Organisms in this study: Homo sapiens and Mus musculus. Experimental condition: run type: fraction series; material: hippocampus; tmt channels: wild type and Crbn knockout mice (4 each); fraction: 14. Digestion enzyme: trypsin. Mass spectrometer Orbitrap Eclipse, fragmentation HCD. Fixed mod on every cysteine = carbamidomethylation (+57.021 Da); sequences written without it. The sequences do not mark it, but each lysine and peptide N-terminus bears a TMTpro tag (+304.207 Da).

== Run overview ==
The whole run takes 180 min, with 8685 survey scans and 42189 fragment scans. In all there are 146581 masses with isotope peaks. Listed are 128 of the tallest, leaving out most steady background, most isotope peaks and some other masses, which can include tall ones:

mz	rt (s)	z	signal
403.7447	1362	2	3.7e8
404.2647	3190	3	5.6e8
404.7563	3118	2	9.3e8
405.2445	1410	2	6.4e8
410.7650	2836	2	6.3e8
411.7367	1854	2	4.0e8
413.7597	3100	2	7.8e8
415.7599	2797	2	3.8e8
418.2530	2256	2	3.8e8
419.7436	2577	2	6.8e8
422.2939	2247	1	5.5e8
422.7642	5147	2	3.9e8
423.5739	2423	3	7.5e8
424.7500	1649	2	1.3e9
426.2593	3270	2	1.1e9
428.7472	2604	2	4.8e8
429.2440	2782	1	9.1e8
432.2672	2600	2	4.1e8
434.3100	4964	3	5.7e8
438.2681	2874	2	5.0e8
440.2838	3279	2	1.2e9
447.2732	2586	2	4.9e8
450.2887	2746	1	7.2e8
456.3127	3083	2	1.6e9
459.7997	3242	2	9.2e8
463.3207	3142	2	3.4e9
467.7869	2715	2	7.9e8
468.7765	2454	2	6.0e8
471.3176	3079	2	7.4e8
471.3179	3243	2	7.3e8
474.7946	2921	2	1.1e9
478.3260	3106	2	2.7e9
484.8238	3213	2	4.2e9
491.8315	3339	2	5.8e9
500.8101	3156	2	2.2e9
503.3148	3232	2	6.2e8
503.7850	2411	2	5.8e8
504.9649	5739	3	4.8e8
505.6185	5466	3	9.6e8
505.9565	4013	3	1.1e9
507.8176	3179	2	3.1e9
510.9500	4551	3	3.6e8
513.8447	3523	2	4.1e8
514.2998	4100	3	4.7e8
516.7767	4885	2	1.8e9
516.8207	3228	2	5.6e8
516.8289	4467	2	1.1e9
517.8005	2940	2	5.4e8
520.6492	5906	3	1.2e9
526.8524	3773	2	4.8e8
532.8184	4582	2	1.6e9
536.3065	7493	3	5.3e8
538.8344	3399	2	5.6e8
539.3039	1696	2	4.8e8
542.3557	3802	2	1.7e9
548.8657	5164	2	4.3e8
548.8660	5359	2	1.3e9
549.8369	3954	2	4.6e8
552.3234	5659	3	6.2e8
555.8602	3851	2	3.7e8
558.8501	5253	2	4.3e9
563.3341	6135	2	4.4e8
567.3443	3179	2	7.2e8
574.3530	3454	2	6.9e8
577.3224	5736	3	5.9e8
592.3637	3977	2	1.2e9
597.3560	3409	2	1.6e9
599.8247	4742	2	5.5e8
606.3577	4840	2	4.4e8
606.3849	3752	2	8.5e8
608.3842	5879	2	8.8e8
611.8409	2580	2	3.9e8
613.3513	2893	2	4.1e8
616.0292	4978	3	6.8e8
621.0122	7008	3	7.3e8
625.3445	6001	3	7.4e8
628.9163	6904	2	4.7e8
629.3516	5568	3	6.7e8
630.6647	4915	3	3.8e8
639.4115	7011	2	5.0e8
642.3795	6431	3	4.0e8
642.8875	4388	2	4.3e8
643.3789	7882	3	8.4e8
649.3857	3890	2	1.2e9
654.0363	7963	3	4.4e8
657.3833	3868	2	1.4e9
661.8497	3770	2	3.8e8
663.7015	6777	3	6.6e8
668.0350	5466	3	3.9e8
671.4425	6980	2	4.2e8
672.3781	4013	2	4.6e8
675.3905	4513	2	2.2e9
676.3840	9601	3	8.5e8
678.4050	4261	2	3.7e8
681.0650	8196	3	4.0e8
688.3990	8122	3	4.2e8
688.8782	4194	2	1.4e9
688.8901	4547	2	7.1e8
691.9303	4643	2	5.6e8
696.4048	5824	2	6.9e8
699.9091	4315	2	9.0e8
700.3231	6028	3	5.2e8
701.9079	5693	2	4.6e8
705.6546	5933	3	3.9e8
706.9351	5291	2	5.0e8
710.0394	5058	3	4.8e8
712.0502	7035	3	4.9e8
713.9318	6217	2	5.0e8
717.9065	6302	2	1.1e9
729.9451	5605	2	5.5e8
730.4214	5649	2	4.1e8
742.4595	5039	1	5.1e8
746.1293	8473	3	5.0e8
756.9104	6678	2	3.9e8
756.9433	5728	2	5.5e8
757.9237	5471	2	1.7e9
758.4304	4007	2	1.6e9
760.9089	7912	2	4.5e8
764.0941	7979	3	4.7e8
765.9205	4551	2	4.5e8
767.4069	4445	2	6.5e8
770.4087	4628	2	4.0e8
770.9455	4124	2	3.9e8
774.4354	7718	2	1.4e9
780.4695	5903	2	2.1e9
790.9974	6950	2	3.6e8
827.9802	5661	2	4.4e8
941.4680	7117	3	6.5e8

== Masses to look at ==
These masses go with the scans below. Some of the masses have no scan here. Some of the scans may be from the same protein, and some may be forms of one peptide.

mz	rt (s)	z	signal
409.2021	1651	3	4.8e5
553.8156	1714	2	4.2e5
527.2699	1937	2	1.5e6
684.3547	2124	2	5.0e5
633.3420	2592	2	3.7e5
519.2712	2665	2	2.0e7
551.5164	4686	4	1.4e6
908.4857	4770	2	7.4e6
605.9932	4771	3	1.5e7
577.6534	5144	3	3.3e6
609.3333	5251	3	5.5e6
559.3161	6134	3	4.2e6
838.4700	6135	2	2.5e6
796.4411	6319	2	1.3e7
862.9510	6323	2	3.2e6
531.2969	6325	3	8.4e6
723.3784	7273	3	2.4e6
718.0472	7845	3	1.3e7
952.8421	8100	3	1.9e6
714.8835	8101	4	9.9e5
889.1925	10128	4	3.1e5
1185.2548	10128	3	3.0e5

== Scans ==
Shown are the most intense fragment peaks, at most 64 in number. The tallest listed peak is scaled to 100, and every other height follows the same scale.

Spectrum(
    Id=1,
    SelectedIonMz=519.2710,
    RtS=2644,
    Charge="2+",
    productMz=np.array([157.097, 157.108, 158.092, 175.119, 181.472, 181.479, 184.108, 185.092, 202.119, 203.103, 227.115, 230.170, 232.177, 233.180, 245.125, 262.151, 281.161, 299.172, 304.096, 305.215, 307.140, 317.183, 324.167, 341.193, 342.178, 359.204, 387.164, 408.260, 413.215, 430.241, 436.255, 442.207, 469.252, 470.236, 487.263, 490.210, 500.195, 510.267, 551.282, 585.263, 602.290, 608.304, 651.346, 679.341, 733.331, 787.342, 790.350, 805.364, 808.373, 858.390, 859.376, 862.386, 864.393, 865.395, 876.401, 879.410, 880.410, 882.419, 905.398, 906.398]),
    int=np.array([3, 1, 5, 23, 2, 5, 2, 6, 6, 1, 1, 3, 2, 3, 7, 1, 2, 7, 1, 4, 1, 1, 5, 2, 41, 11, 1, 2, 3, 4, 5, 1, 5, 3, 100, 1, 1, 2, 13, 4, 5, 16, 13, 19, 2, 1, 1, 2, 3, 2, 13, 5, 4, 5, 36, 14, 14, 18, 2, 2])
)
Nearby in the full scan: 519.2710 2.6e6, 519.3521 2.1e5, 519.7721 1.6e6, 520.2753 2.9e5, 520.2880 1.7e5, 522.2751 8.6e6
Matched peaks: 175.119 -> y1 +R, 262.151 -> y2 +S, 359.204 -> y3 +P, 430.241 -> y4 +A, 487.263 -> y5 +G, 602.290 -> y6 +D, 436.255 -> b1 +M, 551.282 -> b2 +D, 608.304 -> b3 +G, 679.341 -> b4 +A, 157.108 -> y1-H2O, 158.092 -> y1-NH3, 245.125 -> y2-NH3, 341.193 -> y3-H2O, 342.178 -> y3-NH3, 413.215 -> y4-NH3, 469.252 -> y5-H2O, 470.236 -> y5-NH3, 585.263 -> y6-NH3, 408.260 -> a1, 651.346 -> a4, 510.267 -> prec-H2O^2+, 157.097 -> internal PS-CO, 185.092 -> internal PS, 305.215 -> whole tag
Rank 1: MDGAPSR
Probability: 99%
Could also be: none close
From: Polypyrimidine tract-binding protein 2 (Ptbp2, Q91Z31)

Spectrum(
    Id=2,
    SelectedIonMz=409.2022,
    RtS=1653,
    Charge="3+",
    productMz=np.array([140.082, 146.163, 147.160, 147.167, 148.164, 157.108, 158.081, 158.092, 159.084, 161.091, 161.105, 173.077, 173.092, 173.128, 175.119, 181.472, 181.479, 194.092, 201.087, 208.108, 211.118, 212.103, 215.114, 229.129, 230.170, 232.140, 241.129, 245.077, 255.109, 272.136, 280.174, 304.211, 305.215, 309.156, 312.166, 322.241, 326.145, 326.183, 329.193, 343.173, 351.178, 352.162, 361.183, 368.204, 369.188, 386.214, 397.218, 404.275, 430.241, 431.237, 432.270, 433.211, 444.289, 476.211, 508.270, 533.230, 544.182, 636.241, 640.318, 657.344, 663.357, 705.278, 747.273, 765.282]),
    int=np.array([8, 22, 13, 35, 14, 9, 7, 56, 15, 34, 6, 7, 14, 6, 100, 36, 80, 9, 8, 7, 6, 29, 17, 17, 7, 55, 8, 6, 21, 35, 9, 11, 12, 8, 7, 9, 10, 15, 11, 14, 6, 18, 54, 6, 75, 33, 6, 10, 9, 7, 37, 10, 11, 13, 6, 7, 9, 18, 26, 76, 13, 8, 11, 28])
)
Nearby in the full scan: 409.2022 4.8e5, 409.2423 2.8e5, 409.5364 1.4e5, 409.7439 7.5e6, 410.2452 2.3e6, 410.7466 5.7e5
Matched peaks: 175.119 -> y1 +R, 232.140 -> y2 +G, 361.183 -> y3 +E, 476.211 -> y4 +D, 636.241 -> y5 +C, 765.282 -> y6 +E, 433.211 -> b4^2+, 157.108 -> y1-H2O, 158.092 -> y1-NH3, 215.114 -> y2-NH3, 343.173 -> y3-H2O, 747.273 -> y6-H2O, 305.215 -> whole tag
Rank 1: RECDEGR
Probability: 99%
Could also be: none close
From: Cullin-1 (Cul1, Q9WTX6)

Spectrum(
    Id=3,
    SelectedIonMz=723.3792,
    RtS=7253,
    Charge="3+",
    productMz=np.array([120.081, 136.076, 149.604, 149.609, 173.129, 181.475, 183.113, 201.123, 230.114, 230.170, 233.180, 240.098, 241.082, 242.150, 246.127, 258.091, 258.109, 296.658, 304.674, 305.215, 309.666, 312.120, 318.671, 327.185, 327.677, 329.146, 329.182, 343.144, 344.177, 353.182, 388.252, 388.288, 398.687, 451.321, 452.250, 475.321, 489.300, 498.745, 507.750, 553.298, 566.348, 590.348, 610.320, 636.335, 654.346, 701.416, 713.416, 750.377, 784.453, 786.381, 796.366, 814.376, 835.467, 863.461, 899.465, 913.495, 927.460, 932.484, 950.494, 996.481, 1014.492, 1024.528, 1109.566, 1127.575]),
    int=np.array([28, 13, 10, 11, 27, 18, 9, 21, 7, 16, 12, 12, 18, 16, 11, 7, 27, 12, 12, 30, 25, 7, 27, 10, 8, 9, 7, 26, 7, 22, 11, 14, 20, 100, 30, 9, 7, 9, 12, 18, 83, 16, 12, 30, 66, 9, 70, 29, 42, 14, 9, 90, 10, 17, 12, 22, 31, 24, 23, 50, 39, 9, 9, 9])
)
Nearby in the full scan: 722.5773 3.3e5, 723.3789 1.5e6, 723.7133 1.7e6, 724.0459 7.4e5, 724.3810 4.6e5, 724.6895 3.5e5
Matched peaks: 451.321 -> y1 +K, 566.348 -> y2 +D, 713.416 -> y3 +F, 784.453 -> y4 +A, 913.495 -> y5 +E, 452.250 -> b1 +M(ox), 553.298 -> b2 +T, 654.346 -> b3 +T, 814.376 -> b4 +C, 927.460 -> b5 +I, 1014.492 -> b6 +S, 1127.575 -> b7 +L, 1024.528 -> y6-NH3, 489.300 -> b2-CH4SO, 590.348 -> b3-CH4SO, 636.335 -> b3-H2O, 750.377 -> b4-CH4SO, 796.366 -> b4-H2O, 863.461 -> b5-CH4SO, 950.494 -> b6-CH4SO, 996.481 -> b6-H2O, 1109.566 -> b7-H2O, 786.381 -> a4, 899.465 -> a5, 173.129 -> internal IS-CO, 183.113 -> internal IS-H2O, 201.123 -> internal IS, 230.114 -> internal QE-CO, 240.098 -> internal QE-H2O, 242.150 -> internal LQ, 258.109 -> internal QE, 329.146 -> internal QEA, 329.182 -> internal SLQ, 120.081 -> imm(F), 305.215 -> whole tag
Rank 1: M(ox)TTCISLQEAFDK
Probability: 99%
Could also be: none close
From: WD repeat-containing protein 7 (Wdr7, Q920I9)

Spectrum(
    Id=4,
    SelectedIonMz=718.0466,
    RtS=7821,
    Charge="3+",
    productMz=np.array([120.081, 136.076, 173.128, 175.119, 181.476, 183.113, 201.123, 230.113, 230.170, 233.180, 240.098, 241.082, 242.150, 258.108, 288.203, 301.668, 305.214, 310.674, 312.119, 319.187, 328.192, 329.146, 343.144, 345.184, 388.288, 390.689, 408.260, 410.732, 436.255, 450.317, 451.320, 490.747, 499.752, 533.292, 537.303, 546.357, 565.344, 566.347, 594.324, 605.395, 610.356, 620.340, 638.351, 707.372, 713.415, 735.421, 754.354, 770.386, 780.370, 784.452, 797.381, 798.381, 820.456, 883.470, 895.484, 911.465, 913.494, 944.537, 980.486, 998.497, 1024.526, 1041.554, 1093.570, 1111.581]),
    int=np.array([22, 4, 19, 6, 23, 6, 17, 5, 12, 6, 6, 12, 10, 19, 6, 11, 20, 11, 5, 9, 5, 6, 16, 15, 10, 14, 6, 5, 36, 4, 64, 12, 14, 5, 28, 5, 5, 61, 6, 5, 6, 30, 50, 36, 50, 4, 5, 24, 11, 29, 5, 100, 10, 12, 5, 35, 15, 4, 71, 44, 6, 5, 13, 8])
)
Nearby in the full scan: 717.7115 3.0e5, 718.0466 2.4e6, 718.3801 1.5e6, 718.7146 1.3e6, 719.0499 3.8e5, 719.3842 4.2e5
Against scan 3, the neutral mass is about 16.00 Da lighter. Recurring here: scan 3's y1, y2, y3, y4 and y5. Moved by the same mass: scan 3's b1 to 436.255, b2 to 537.303, b3 to 638.351, b4 to 798.381, b5 to 911.465.
Matched peaks: 451.320 -> y1 +K, 566.347 -> y2 +D, 713.415 -> y3 +F, 784.452 -> y4 +A, 913.494 -> y5 +E, 1041.554 -> y6 +Q, 436.255 -> b1 +M, 537.303 -> b2 +T, 638.351 -> b3 +T, 798.381 -> b4 +C, 911.465 -> b5 +I, 998.497 -> b6 +S, 1111.581 -> b7 +L, 895.484 -> y5-H2O, 1024.526 -> y6-NH3, 620.340 -> b3-H2O, 780.370 -> b4-H2O, 980.486 -> b6-H2O, 1093.570 -> b7-H2O, 408.260 -> a1, 610.356 -> a3, 770.386 -> a4, 883.470 -> a5, 173.128 -> internal IS-CO, 183.113 -> internal IS-H2O, 201.123 -> internal IS, 230.113 -> internal QE-CO, 240.098 -> internal QE-H2O, 242.150 -> internal LQ, 258.108 -> internal QE, 329.146 -> internal QEA, 120.081 -> imm(F), 305.214 -> whole tag
Rank 1: MTTCISLQEAFDK
Probability: 99%
Could also be: none close
From: WD repeat-containing protein 7 (Wdr7, Q920I9)

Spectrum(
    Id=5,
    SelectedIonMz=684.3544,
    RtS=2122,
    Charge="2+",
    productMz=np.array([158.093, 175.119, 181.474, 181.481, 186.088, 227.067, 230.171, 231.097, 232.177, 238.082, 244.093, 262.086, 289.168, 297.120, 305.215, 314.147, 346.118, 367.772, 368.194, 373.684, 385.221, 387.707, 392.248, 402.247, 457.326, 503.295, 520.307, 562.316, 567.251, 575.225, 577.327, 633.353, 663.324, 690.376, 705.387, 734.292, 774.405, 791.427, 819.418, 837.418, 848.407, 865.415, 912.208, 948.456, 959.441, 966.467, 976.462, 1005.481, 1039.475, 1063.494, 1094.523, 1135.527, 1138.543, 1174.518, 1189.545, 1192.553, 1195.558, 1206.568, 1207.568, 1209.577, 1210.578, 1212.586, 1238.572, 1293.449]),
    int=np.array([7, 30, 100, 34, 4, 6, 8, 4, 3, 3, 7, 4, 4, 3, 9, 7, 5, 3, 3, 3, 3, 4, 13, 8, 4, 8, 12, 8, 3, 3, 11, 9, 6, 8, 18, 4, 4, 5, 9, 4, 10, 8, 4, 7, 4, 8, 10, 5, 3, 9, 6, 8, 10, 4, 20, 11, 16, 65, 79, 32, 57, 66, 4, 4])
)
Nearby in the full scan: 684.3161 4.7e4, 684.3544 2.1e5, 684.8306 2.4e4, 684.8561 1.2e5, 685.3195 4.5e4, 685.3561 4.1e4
Matched peaks: 175.119 -> y1 +R, 402.247 -> y3 +QV, 503.295 -> y4 +T, 663.324 -> y5 +C, 848.407 -> y7 +GQ, 976.462 -> y8 +Q, 392.248 -> b1 +S, 520.307 -> b2 +Q, 577.327 -> b3 +G, 705.387 -> b4 +Q, 865.415 -> b5 +C, 966.467 -> b6 +T, 1094.523 -> b7 +Q, 158.093 -> y1-NH3, 385.221 -> y3-NH3, 959.441 -> y8-NH3, 948.456 -> b6-H2O, 837.418 -> a5, 314.147 -> internal QGQ, 346.118 -> internal GQC, 305.215 -> whole tag
Rank 1: SQGQCTQVR
Probability: 99%
Could also be: none close
From: Small ribosomal subunit protein eS28 (Rps28, P62858)

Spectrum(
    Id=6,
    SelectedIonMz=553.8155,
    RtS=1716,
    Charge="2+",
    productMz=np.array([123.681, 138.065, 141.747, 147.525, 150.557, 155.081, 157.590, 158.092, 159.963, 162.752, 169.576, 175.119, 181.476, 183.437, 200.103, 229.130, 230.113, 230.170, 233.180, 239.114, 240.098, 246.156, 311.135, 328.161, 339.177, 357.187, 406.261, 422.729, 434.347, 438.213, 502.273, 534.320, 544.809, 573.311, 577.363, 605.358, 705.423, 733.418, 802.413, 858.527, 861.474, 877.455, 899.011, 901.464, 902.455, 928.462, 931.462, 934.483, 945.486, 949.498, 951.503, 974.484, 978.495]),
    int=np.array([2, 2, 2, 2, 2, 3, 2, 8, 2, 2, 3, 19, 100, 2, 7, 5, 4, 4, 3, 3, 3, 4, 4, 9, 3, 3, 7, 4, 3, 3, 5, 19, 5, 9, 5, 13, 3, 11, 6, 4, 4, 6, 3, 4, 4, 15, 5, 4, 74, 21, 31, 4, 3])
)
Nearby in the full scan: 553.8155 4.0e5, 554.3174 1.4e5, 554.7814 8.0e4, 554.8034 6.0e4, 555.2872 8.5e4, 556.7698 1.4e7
Matched peaks: 175.119 -> y1 +R, 246.156 -> y2 +A, 502.273 -> y4 +QQ, 573.311 -> y5 +A, 406.261 -> b1 +T, 534.320 -> b2 +Q, 605.358 -> b3 +A, 733.418 -> b4 +Q, 861.474 -> b5 +Q, 158.092 -> y1-NH3, 229.130 -> y2-NH3, 357.187 -> y3-NH3, 577.363 -> a3, 705.423 -> a4, 544.809 -> prec-H2O^2+, 328.161 -> internal QAQ
Rank 1: TQAQQAR
Probability: 99%
Could also be: none close
From: Zinc finger RNA-binding protein (Zfr, O88532)

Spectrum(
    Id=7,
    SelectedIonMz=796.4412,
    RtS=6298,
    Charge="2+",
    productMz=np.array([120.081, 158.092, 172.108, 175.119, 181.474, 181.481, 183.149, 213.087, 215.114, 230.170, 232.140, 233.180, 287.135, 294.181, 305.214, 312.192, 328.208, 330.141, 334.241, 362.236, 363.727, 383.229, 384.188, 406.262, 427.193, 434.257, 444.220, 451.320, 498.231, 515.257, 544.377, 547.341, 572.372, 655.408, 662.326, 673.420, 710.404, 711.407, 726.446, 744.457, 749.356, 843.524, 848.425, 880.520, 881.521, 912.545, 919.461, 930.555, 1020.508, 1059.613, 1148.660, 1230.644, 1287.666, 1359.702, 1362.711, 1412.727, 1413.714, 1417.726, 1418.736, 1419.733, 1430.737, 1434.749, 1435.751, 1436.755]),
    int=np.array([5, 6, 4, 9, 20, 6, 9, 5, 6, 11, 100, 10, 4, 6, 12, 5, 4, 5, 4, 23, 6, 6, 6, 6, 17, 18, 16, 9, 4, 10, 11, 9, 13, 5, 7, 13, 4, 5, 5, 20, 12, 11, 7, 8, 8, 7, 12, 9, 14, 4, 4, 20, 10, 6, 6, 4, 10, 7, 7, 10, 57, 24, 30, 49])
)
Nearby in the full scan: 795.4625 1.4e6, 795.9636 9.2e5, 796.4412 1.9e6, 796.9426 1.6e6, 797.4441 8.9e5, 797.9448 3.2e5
Matched peaks: 175.119 -> y1 +R, 232.140 -> y2 +G, 444.220 -> y4 +PD, 515.257 -> y5 +A, 662.326 -> y6 +F, 749.356 -> y7 +S, 848.425 -> y8 +V, 919.461 -> y9 +A, 1020.508 -> y10 +T, 1230.644 -> y12 +PI, 362.236 -> b1 +G, 572.372 -> b3 +PI, 673.420 -> b4 +T, 744.457 -> b5 +A, 843.524 -> b6 +V, 930.555 -> b7 +S, 1148.660 -> b9 +FA, 158.092 -> y1-NH3, 215.114 -> y2-NH3, 330.141 -> y3-NH3, 427.193 -> y4-NH3, 498.231 -> y5-NH3, 655.408 -> b4-H2O, 726.446 -> b5-H2O, 912.545 -> b7-H2O, 1059.613 -> b8-H2O, 334.241 -> a1, 544.377 -> a3, 213.087 -> internal PD, 294.181 -> internal PIT-H2O, 312.192 -> internal PIT, 383.229 -> internal PITA, 120.081 -> imm(F), 305.214 -> whole tag
Rank 1: GPITAVSFAPDGR
Probability: 99%
Could also be: none close
From: WD repeat-containing protein 7 (Wdr7, Q920I9)

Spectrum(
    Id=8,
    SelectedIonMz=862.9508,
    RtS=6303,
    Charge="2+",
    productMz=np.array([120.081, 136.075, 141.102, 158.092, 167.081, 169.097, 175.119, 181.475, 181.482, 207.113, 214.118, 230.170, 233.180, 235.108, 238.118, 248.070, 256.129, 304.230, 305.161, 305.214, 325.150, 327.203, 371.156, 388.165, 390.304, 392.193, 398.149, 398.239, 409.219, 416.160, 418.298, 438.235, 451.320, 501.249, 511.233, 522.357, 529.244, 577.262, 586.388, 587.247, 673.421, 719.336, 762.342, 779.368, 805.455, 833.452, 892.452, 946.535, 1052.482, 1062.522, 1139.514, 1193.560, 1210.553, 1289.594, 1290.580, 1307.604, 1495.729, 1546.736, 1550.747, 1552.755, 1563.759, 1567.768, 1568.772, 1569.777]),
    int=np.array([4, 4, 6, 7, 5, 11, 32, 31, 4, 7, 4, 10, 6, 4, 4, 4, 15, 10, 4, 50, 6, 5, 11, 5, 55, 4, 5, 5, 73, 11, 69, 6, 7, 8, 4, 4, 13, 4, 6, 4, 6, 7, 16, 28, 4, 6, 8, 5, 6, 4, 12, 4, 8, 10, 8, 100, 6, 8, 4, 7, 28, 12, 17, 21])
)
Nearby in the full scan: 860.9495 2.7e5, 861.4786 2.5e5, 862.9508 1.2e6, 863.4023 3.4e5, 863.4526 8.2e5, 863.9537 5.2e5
Matched peaks: 175.119 -> y1 +R, 409.219 -> y3 +SF, 779.368 -> y7, 892.452 -> y8 +L, 1052.482 -> y9 +C, 1139.514 -> y10 +S, 1210.553 -> y11 +A, 1307.604 -> y12 +P, 418.298 -> b1 +L, 586.388 -> b3 +PA, 673.421 -> b4 +S, 833.452 -> b5 +C, 946.535 -> b6 +L, 158.092 -> y1-NH3, 305.161 -> y2-NH3, 392.193 -> y3-NH3, 762.342 -> y7-NH3, 1289.594 -> y12-H2O, 1290.580 -> y12-NH3, 390.304 -> a1, 805.455 -> a5, 141.102 -> internal PA-CO, 169.097 -> internal PA, 207.113 -> internal SF-CO, 235.108 -> internal SF, 238.118 -> internal PAS-H2O, 248.070 -> internal SC, 256.129 -> internal PAS, 371.156 -> internal PASD, 416.160 -> internal PASC, 529.244 -> internal PASCL, 120.081 -> imm(F), 305.214 -> whole tag
Rank 1: LPASCLPASDSFR
Probability: 99%
Could also be: none close
From: WD repeat-containing protein 7 (Wdr7, Q920I9)

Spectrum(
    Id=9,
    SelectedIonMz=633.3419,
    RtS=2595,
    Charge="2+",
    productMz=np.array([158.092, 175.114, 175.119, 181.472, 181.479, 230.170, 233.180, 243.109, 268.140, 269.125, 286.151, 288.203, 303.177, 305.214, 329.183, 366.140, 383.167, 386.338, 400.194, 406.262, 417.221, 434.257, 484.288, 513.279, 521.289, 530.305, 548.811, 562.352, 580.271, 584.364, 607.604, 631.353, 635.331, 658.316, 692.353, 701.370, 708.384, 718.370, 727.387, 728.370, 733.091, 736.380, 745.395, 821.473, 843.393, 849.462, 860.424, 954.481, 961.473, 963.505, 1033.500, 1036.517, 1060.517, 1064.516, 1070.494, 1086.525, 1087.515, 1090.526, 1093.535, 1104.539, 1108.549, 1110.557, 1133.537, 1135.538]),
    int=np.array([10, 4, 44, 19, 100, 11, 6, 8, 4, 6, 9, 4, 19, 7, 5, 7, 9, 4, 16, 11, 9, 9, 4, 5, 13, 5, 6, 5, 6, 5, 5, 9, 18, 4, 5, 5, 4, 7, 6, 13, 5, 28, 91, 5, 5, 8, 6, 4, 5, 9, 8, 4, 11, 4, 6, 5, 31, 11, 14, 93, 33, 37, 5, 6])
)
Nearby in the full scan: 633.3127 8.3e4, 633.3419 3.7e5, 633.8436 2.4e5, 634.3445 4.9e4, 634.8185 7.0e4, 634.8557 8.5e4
Matched peaks: 175.119 -> y1 +R, 303.177 -> y2 +Q, 417.221 -> y3 +N, 530.305 -> y4 +L, 631.353 -> y5 +T, 745.395 -> y6 +N, 860.424 -> y7 +D, 406.262 -> b1 +T, 521.289 -> b2 +D, 635.331 -> b3 +N, 736.380 -> b4 +T, 849.462 -> b5 +L, 963.505 -> b6 +N, 158.092 -> y1-NH3, 286.151 -> y2-NH3, 400.194 -> y3-NH3, 513.279 -> y4-NH3, 727.387 -> y6-H2O, 728.370 -> y6-NH3, 843.393 -> y7-NH3, 718.370 -> b4-H2O, 708.384 -> a4, 821.473 -> a5, 329.183 -> internal NTL, 305.214 -> whole tag
Rank 1: TDNTLNQR
Probability: 99%
Could also be: none close
From: Polypyrimidine tract-binding protein 2 (Ptbp2, Q91Z31)

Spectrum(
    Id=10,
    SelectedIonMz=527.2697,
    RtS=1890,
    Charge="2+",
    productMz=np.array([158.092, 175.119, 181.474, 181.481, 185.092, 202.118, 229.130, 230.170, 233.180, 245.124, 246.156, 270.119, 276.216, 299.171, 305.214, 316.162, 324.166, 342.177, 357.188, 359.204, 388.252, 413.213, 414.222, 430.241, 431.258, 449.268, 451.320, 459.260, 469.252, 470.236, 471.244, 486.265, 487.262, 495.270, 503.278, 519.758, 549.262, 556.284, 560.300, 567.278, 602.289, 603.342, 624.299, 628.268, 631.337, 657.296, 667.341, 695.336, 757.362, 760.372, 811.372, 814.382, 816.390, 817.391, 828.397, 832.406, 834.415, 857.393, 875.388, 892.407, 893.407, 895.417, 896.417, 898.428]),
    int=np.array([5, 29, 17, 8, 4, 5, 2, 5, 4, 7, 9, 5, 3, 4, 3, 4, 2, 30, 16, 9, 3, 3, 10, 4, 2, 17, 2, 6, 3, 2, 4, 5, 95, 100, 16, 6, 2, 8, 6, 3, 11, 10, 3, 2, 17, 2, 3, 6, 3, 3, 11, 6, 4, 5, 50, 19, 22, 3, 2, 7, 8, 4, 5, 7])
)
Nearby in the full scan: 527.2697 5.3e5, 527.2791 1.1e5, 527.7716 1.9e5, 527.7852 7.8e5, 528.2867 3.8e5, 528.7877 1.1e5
Against scan 1, this peptide measures about 16.00 Da heavier. The peaks in common include that scan's y1, y3, y4, y5 and y6. Moved by the same mass: that scan's b2 to 567.278, b3 to 624.299, b4 to 695.336.
Matched peaks: 175.119 -> y1 +R, 359.204 -> y3 +PS, 430.241 -> y4 +A, 487.262 -> y5 +G, 602.289 -> y6 +D, 567.278 -> b2 +M(ox)D, 624.299 -> b3 +G, 695.336 -> b4 +A, 158.092 -> y1-NH3, 245.124 -> y2-NH3, 342.177 -> y3-NH3, 413.213 -> y4-NH3, 469.252 -> y5-H2O, 470.236 -> y5-NH3, 503.278 -> b2-CH4SO, 549.262 -> b2-H2O, 560.300 -> b3-CH4SO, 631.337 -> b4-CH4SO, 667.341 -> a4, 495.270 -> prec-CH4SO^2+, 305.214 -> whole tag
Rank 1: M(ox)DGAPSR
Probability: 99%
Could also be: none close
From: Polypyrimidine tract-binding protein 2 (Ptbp2, Q91Z31)

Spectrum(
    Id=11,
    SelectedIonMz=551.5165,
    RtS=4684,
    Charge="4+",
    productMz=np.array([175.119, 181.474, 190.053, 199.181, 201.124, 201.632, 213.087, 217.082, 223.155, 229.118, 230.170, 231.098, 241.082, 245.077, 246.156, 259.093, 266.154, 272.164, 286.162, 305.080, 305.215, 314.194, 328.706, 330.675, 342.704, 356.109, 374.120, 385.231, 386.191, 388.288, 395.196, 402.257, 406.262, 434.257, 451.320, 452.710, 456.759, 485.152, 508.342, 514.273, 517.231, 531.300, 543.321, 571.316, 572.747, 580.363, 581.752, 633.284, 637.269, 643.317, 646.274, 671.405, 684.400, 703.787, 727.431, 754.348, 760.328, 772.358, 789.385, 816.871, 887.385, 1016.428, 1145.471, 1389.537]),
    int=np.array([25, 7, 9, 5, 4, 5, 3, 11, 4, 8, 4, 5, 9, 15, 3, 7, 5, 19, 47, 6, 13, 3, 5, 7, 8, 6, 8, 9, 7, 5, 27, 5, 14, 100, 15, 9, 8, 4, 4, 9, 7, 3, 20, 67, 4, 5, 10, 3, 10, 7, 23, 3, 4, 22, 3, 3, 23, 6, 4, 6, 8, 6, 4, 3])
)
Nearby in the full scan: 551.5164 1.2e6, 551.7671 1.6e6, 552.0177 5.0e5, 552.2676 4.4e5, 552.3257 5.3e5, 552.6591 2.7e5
Matched peaks: 175.119 -> y1 +R, 402.257 -> y3 +AR, 201.632 -> y3^2+, 531.300 -> y4 +E, 266.154 -> y4^2+, 330.675 -> y5^2+ +E, 789.385 -> y6 +E, 395.196 -> y6^2+, 452.710 -> y7^2+ +D, 517.231 -> y8^2+ +E, 581.752 -> y9^2+ +E, 646.274 -> y10^2+ +E, 703.787 -> y11^2+ +D, 760.328 -> y12^2+ +L, 816.871 -> y13^2+ +L, 434.257 -> b1 +E, 571.316 -> b2 +H, 286.162 -> b2^2+, 684.400 -> b3 +L, 342.704 -> b3^2+, 456.759 -> b5^2+ +LD, 772.358 -> b10^2+, 314.194 -> y2-NH3, 385.231 -> y3-NH3, 514.273 -> y4-NH3, 643.317 -> y5-NH3, 386.191 -> y6-H2O^2+, 887.385 -> y7-NH3, 1016.428 -> y8-NH3, 1145.471 -> y9-NH3, 572.747 -> y9-H2O^2+, 637.269 -> y10-H2O^2+, 1389.537 -> y11-NH3, 406.262 -> a1, 543.321 -> a2, 201.124 -> internal LD-CO, 217.082 -> internal DE-CO, 229.118 -> internal LD, 231.098 -> internal EE-CO, 241.082 -> internal EE-H2O, 245.077 -> internal DE, 259.093 -> internal EE, 356.109 -> internal DEE-H2O, 374.120 -> internal DEE, 305.215 -> whole tag
Rank 1: EHLLDEEEDEEEARR
Probability: 99%
Could also be: none close
From: WD repeat-containing protein 7 (Wdr7, Q920I9)

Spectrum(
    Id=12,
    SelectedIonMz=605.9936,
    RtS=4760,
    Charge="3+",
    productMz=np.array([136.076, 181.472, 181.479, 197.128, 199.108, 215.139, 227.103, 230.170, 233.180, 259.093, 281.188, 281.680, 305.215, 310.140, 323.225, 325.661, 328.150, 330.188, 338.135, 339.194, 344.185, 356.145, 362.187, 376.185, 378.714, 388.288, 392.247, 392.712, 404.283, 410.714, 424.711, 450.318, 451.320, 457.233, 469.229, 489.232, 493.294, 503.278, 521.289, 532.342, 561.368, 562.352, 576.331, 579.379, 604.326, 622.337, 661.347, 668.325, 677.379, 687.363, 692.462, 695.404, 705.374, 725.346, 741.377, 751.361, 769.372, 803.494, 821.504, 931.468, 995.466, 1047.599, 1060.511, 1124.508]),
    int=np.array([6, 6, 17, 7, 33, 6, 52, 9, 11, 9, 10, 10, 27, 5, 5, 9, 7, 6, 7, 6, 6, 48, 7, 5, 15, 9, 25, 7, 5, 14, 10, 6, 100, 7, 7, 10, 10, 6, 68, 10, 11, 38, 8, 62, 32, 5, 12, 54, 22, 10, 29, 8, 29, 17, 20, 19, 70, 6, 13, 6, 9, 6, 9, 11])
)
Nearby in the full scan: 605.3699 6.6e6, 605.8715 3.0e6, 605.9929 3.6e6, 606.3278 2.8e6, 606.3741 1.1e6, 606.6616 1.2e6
Matched peaks: 451.320 -> y1 +K, 579.379 -> y2 +Q, 692.462 -> y3 +L, 821.504 -> y4 +E, 1047.599 -> y6 +PE, 392.247 -> b1 +S, 521.289 -> b2 +E, 668.325 -> b3 +M(ox), 769.372 -> b4 +T, 995.466 -> b6 +PE, 1124.508 -> b7 +E, 561.368 -> y2-H2O, 562.352 -> y2-NH3, 281.680 -> y2-NH3^2+, 803.494 -> y4-H2O, 503.278 -> b2-H2O, 604.326 -> b3-CH4SO, 705.374 -> b4-CH4SO, 751.361 -> b4-H2O, 931.468 -> b6-CH4SO, 1060.511 -> b7-CH4SO, 493.294 -> a2, 741.377 -> a4, 199.108 -> internal TP, 227.103 -> internal PE, 259.093 -> internal EE, 310.140 -> internal TPE-H2O, 328.150 -> internal TPE, 338.135 -> internal PEE-H2O, 356.145 -> internal PEE, 469.229 -> internal PEEL, 305.215 -> whole tag
Rank 1: SEM(ox)TPEELQK
Probability: 99%
Could also be: none close
From: Small nuclear ribonucleoprotein Sm D2 (Snrpd2, P62317)

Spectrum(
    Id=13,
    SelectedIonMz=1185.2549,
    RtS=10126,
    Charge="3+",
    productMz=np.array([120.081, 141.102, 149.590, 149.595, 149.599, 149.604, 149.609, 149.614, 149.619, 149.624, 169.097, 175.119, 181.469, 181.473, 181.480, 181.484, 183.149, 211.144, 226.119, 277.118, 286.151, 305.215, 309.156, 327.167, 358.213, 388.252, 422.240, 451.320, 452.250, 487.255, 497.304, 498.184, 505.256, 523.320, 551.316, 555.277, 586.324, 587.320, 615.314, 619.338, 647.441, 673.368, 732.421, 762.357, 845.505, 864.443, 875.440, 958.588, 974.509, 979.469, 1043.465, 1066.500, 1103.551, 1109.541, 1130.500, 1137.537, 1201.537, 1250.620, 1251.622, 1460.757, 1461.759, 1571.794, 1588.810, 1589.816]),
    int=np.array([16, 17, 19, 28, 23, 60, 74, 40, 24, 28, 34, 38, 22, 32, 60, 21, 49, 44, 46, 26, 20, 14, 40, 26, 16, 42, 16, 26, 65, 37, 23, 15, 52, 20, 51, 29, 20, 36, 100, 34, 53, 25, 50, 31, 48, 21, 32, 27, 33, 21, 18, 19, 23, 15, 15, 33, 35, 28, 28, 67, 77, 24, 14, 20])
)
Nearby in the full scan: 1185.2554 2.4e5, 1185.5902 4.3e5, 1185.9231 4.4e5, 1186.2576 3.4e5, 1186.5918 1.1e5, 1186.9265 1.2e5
Matched peaks: 175.119 -> y1 +R, 505.256 -> y4 +AMQ, 762.357 -> y6 +QE, 875.440 -> y7 +I, 974.509 -> y8 +V, 1103.551 -> y9 +E, 1250.620 -> y10 +F, 1460.757 -> y12 +PL, 1588.810 -> y13 +Q, 452.250 -> b1 +M(ox), 615.314 -> b2 +Y, 1043.465 -> b6, 1130.500 -> b7 +S, 1201.537 -> b8 +A, 286.151 -> y2-NH3, 1571.794 -> y13-NH3, 551.316 -> b2-CH4SO, 864.443 -> b5-CH4SO, 979.469 -> b6-CH4SO, 1066.500 -> b7-CH4SO, 1137.537 -> b8-CH4SO, 587.320 -> a2, 226.119 -> internal PAG, 327.167 -> internal PAGT, 358.213 -> internal PLF, 487.255 -> internal PLFE, 555.277 -> internal PAGTLD, 586.324 -> internal PLFEV, 120.081 -> imm(F), 305.215 -> whole tag, 1251.622 -> y10 isotope, 1461.759 -> y12 isotope, 1589.816 -> y13 isotope
Rank 1: M(ox)YPTDDSAPLPAGTLDQPLFEVIQEAMQR
Probability: 99%
Could also be: none close
From: Glycogen debranching enzyme (Agl, F8VPN4)

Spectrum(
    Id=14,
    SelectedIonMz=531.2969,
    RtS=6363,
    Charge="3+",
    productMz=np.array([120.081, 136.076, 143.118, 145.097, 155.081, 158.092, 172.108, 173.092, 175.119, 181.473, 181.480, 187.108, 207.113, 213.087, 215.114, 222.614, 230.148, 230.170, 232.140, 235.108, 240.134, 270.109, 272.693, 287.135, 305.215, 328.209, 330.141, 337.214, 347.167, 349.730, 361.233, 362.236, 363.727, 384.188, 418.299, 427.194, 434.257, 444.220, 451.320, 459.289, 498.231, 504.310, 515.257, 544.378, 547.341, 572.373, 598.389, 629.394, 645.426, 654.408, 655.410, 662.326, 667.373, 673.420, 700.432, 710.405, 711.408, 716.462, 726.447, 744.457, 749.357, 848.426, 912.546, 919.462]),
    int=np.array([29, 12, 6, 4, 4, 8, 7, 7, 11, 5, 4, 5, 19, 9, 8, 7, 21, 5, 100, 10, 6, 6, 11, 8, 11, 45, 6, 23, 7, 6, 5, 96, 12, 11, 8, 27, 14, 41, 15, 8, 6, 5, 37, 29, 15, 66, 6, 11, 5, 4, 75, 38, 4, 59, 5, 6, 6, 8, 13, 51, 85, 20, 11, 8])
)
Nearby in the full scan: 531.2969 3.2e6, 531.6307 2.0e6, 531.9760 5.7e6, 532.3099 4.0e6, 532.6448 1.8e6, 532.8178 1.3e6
Same neutral mass as scan 7, at another charge. Shared peaks include scan 7's y1, y2, y4, y5, y6, y7, y8 and y9.
Matched peaks: 175.119 -> y1 +R, 232.140 -> y2 +G, 347.167 -> y3 +D, 444.220 -> y4 +P, 222.614 -> y4^2+, 515.257 -> y5 +A, 662.326 -> y6 +F, 749.357 -> y7 +S, 848.426 -> y8 +V, 919.462 -> y9 +A, 362.236 -> b1 +G, 459.289 -> b2 +P, 572.373 -> b3 +I, 673.420 -> b4 +T, 744.457 -> b5 +A, 158.092 -> y1-NH3, 215.114 -> y2-NH3, 330.141 -> y3-NH3, 427.194 -> y4-NH3, 498.231 -> y5-NH3, 655.410 -> b4-H2O, 726.447 -> b5-H2O, 912.546 -> b7-H2O, 544.378 -> a3, 645.426 -> a4, 716.462 -> a5, 145.097 -> internal TA-CO, 155.081 -> internal TA-H2O, 173.092 -> internal TA, 187.108 -> internal VS, 207.113 -> internal SF-CO, 213.087 -> internal PD, 235.108 -> internal SF, 270.109 -> internal PDG, 120.081 -> imm(F), 305.215 -> whole tag
Rank 1: GPITAVSFAPDGR
Probability: 99%
Could also be: none close
From: WD repeat-containing protein 7 (Wdr7, Q920I9)

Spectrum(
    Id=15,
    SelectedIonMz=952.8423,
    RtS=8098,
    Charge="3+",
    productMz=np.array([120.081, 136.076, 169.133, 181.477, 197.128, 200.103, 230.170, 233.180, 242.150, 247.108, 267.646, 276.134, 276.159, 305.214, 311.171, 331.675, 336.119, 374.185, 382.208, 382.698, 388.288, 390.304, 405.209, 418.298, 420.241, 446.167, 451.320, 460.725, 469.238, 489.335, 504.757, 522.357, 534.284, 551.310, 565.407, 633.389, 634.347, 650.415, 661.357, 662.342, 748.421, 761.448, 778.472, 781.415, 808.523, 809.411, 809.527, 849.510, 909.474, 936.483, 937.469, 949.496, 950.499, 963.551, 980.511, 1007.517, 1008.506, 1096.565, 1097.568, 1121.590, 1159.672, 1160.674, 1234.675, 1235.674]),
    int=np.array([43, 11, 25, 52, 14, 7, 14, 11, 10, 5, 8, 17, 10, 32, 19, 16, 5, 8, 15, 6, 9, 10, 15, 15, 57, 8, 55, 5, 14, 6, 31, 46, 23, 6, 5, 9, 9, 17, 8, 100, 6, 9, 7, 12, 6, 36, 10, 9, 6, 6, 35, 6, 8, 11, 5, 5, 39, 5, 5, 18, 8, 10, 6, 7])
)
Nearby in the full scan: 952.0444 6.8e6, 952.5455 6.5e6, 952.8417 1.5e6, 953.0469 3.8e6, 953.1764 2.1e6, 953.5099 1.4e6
Matched peaks: 451.320 -> y1 +K, 522.357 -> y2 +A, 650.415 -> y3 +Q, 778.472 -> y4 +Q, 849.510 -> y5 +A, 963.551 -> y6 +N, 1159.672 -> y8 +PV, 420.241 -> b1 +N(deam), 534.284 -> b2 +N, 662.342 -> b3 +Q, 809.411 -> b4 +F, 937.469 -> b5 +Q, 1008.506 -> b6 +A, 1121.590 -> b7 +L, 1234.675 -> b8 +L, 633.389 -> y3-NH3, 761.448 -> y4-NH3, 634.347 -> a3, 781.415 -> a4, 909.474 -> a5, 980.511 -> a6, 169.133 -> internal PV-CO, 197.128 -> internal PV, 200.103 -> internal QA, 242.150 -> internal LQ, 276.134 -> internal QF, 311.171 -> internal PVN, 336.119 -> internal YGD, 382.208 -> internal PVNA, 120.081 -> imm(F), 136.076 -> imm(Y), 305.214 -> whole tag, 1160.674 -> y8 isotope, 1235.674 -> b8 isotope
Rank 1: N(deam)NQFQALLQYGDPVNAQQAK
Probability: 95%
Could also be: none close
From: Polypyrimidine tract-binding protein 2 (Ptbp2, Q91Z31)

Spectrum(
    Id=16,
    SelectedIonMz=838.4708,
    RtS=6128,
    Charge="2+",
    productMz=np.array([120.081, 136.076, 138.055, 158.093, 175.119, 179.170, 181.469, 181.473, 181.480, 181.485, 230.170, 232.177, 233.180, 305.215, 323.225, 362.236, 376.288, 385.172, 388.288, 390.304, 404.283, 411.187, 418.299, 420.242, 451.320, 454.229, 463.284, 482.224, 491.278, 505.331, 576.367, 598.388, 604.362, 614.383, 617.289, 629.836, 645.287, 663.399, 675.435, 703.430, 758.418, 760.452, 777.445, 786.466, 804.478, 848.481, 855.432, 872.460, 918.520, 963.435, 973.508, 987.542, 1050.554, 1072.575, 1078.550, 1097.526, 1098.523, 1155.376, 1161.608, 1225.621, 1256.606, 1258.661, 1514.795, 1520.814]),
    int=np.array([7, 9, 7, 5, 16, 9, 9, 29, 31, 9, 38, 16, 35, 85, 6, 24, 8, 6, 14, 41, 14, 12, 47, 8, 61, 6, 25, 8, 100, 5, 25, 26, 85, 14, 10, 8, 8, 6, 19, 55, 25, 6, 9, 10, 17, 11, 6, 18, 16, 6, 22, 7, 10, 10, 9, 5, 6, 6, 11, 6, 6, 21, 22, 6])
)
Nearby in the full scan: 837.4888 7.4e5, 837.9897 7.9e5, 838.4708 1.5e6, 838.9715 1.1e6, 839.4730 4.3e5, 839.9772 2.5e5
Matched peaks: 451.320 -> y1 +K, 598.388 -> y2 +F, 758.418 -> y3 +C, 872.460 -> y4 +N, 973.508 -> y5 +T, 1072.575 -> y6 +V, 362.236 -> b1 +G, 491.278 -> b2 +E, 604.362 -> b3 +L, 703.430 -> b4 +V, 804.478 -> b5 +T, 918.520 -> b6 +N, 1078.550 -> b7 +C, 1225.621 -> b8 +F, 855.432 -> y4-NH3, 786.466 -> b5-H2O, 463.284 -> a2, 576.367 -> a3, 675.435 -> a4, 1050.554 -> a7, 120.081 -> imm(F), 305.215 -> whole tag
Rank 1: GELVTNCFK
Probability: 99%
Could also be: none close
From: Cullin-1 (Cul1, Q9WTX6)

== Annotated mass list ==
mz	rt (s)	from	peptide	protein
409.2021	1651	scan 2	RECDEGR	Cul1
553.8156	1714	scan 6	TQAQQAR	Zfr
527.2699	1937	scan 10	M(ox)DGAPSR	Ptbp2
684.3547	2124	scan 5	SQGQCTQVR	Rps28
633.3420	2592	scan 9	TDNTLNQR	Ptbp2
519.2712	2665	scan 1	MDGAPSR	Ptbp2
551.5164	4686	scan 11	EHLLDEEEDEEEARR	Wdr7
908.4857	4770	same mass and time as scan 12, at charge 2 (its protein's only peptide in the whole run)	SEM(ox)TPEELQK	Snrpd2 (rests on one peptide)
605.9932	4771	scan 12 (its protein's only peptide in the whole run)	SEM(ox)TPEELQK	Snrpd2 (rests on one peptide)
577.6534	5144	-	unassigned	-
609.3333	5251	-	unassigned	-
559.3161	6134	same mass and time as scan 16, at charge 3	GELVTNCFK	Cul1
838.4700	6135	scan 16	GELVTNCFK	Cul1
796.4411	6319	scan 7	GPITAVSFAPDGR	Wdr7
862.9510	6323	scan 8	LPASCLPASDSFR	Wdr7
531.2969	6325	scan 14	GPITAVSFAPDGR	Wdr7
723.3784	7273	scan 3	M(ox)TTCISLQEAFDK	Wdr7
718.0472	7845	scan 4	MTTCISLQEAFDK	Wdr7
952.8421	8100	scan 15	N(deam)NQFQALLQYGDPVNAQQAK	Ptbp2
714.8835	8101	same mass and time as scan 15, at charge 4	N(deam)NQFQALLQYGDPVNAQQAK	Ptbp2
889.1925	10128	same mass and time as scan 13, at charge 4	M(ox)YPTDDSAPLPAGTLDQPLFEVIQEAMQR	Agl
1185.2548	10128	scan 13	M(ox)YPTDDSAPLPAGTLDQPLFEVIQEAMQR	Agl

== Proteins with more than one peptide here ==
- Scans 1, 9, 10 and 15: 3 peptides of Polypyrimidine tract-binding protein 2 (Ptbp2, Q91Z31). These scans cover residues 53-59, 138-145 and 216-235 of its 531 residues.
- Scans 2 and 16: 2 peptides of Cullin-1 (Cul1, Q9WTX6). These scans cover residues 147-153 and 588-596 of its 776 residues.
- Scans 3, 4, 7, 8, 11 and 14: 4 peptides of WD repeat-containing protein 7 (Wdr7, Q920I9). These scans cover residues 285-297, 373-385, 756-770 and 1394-1406 of its 1489 residues.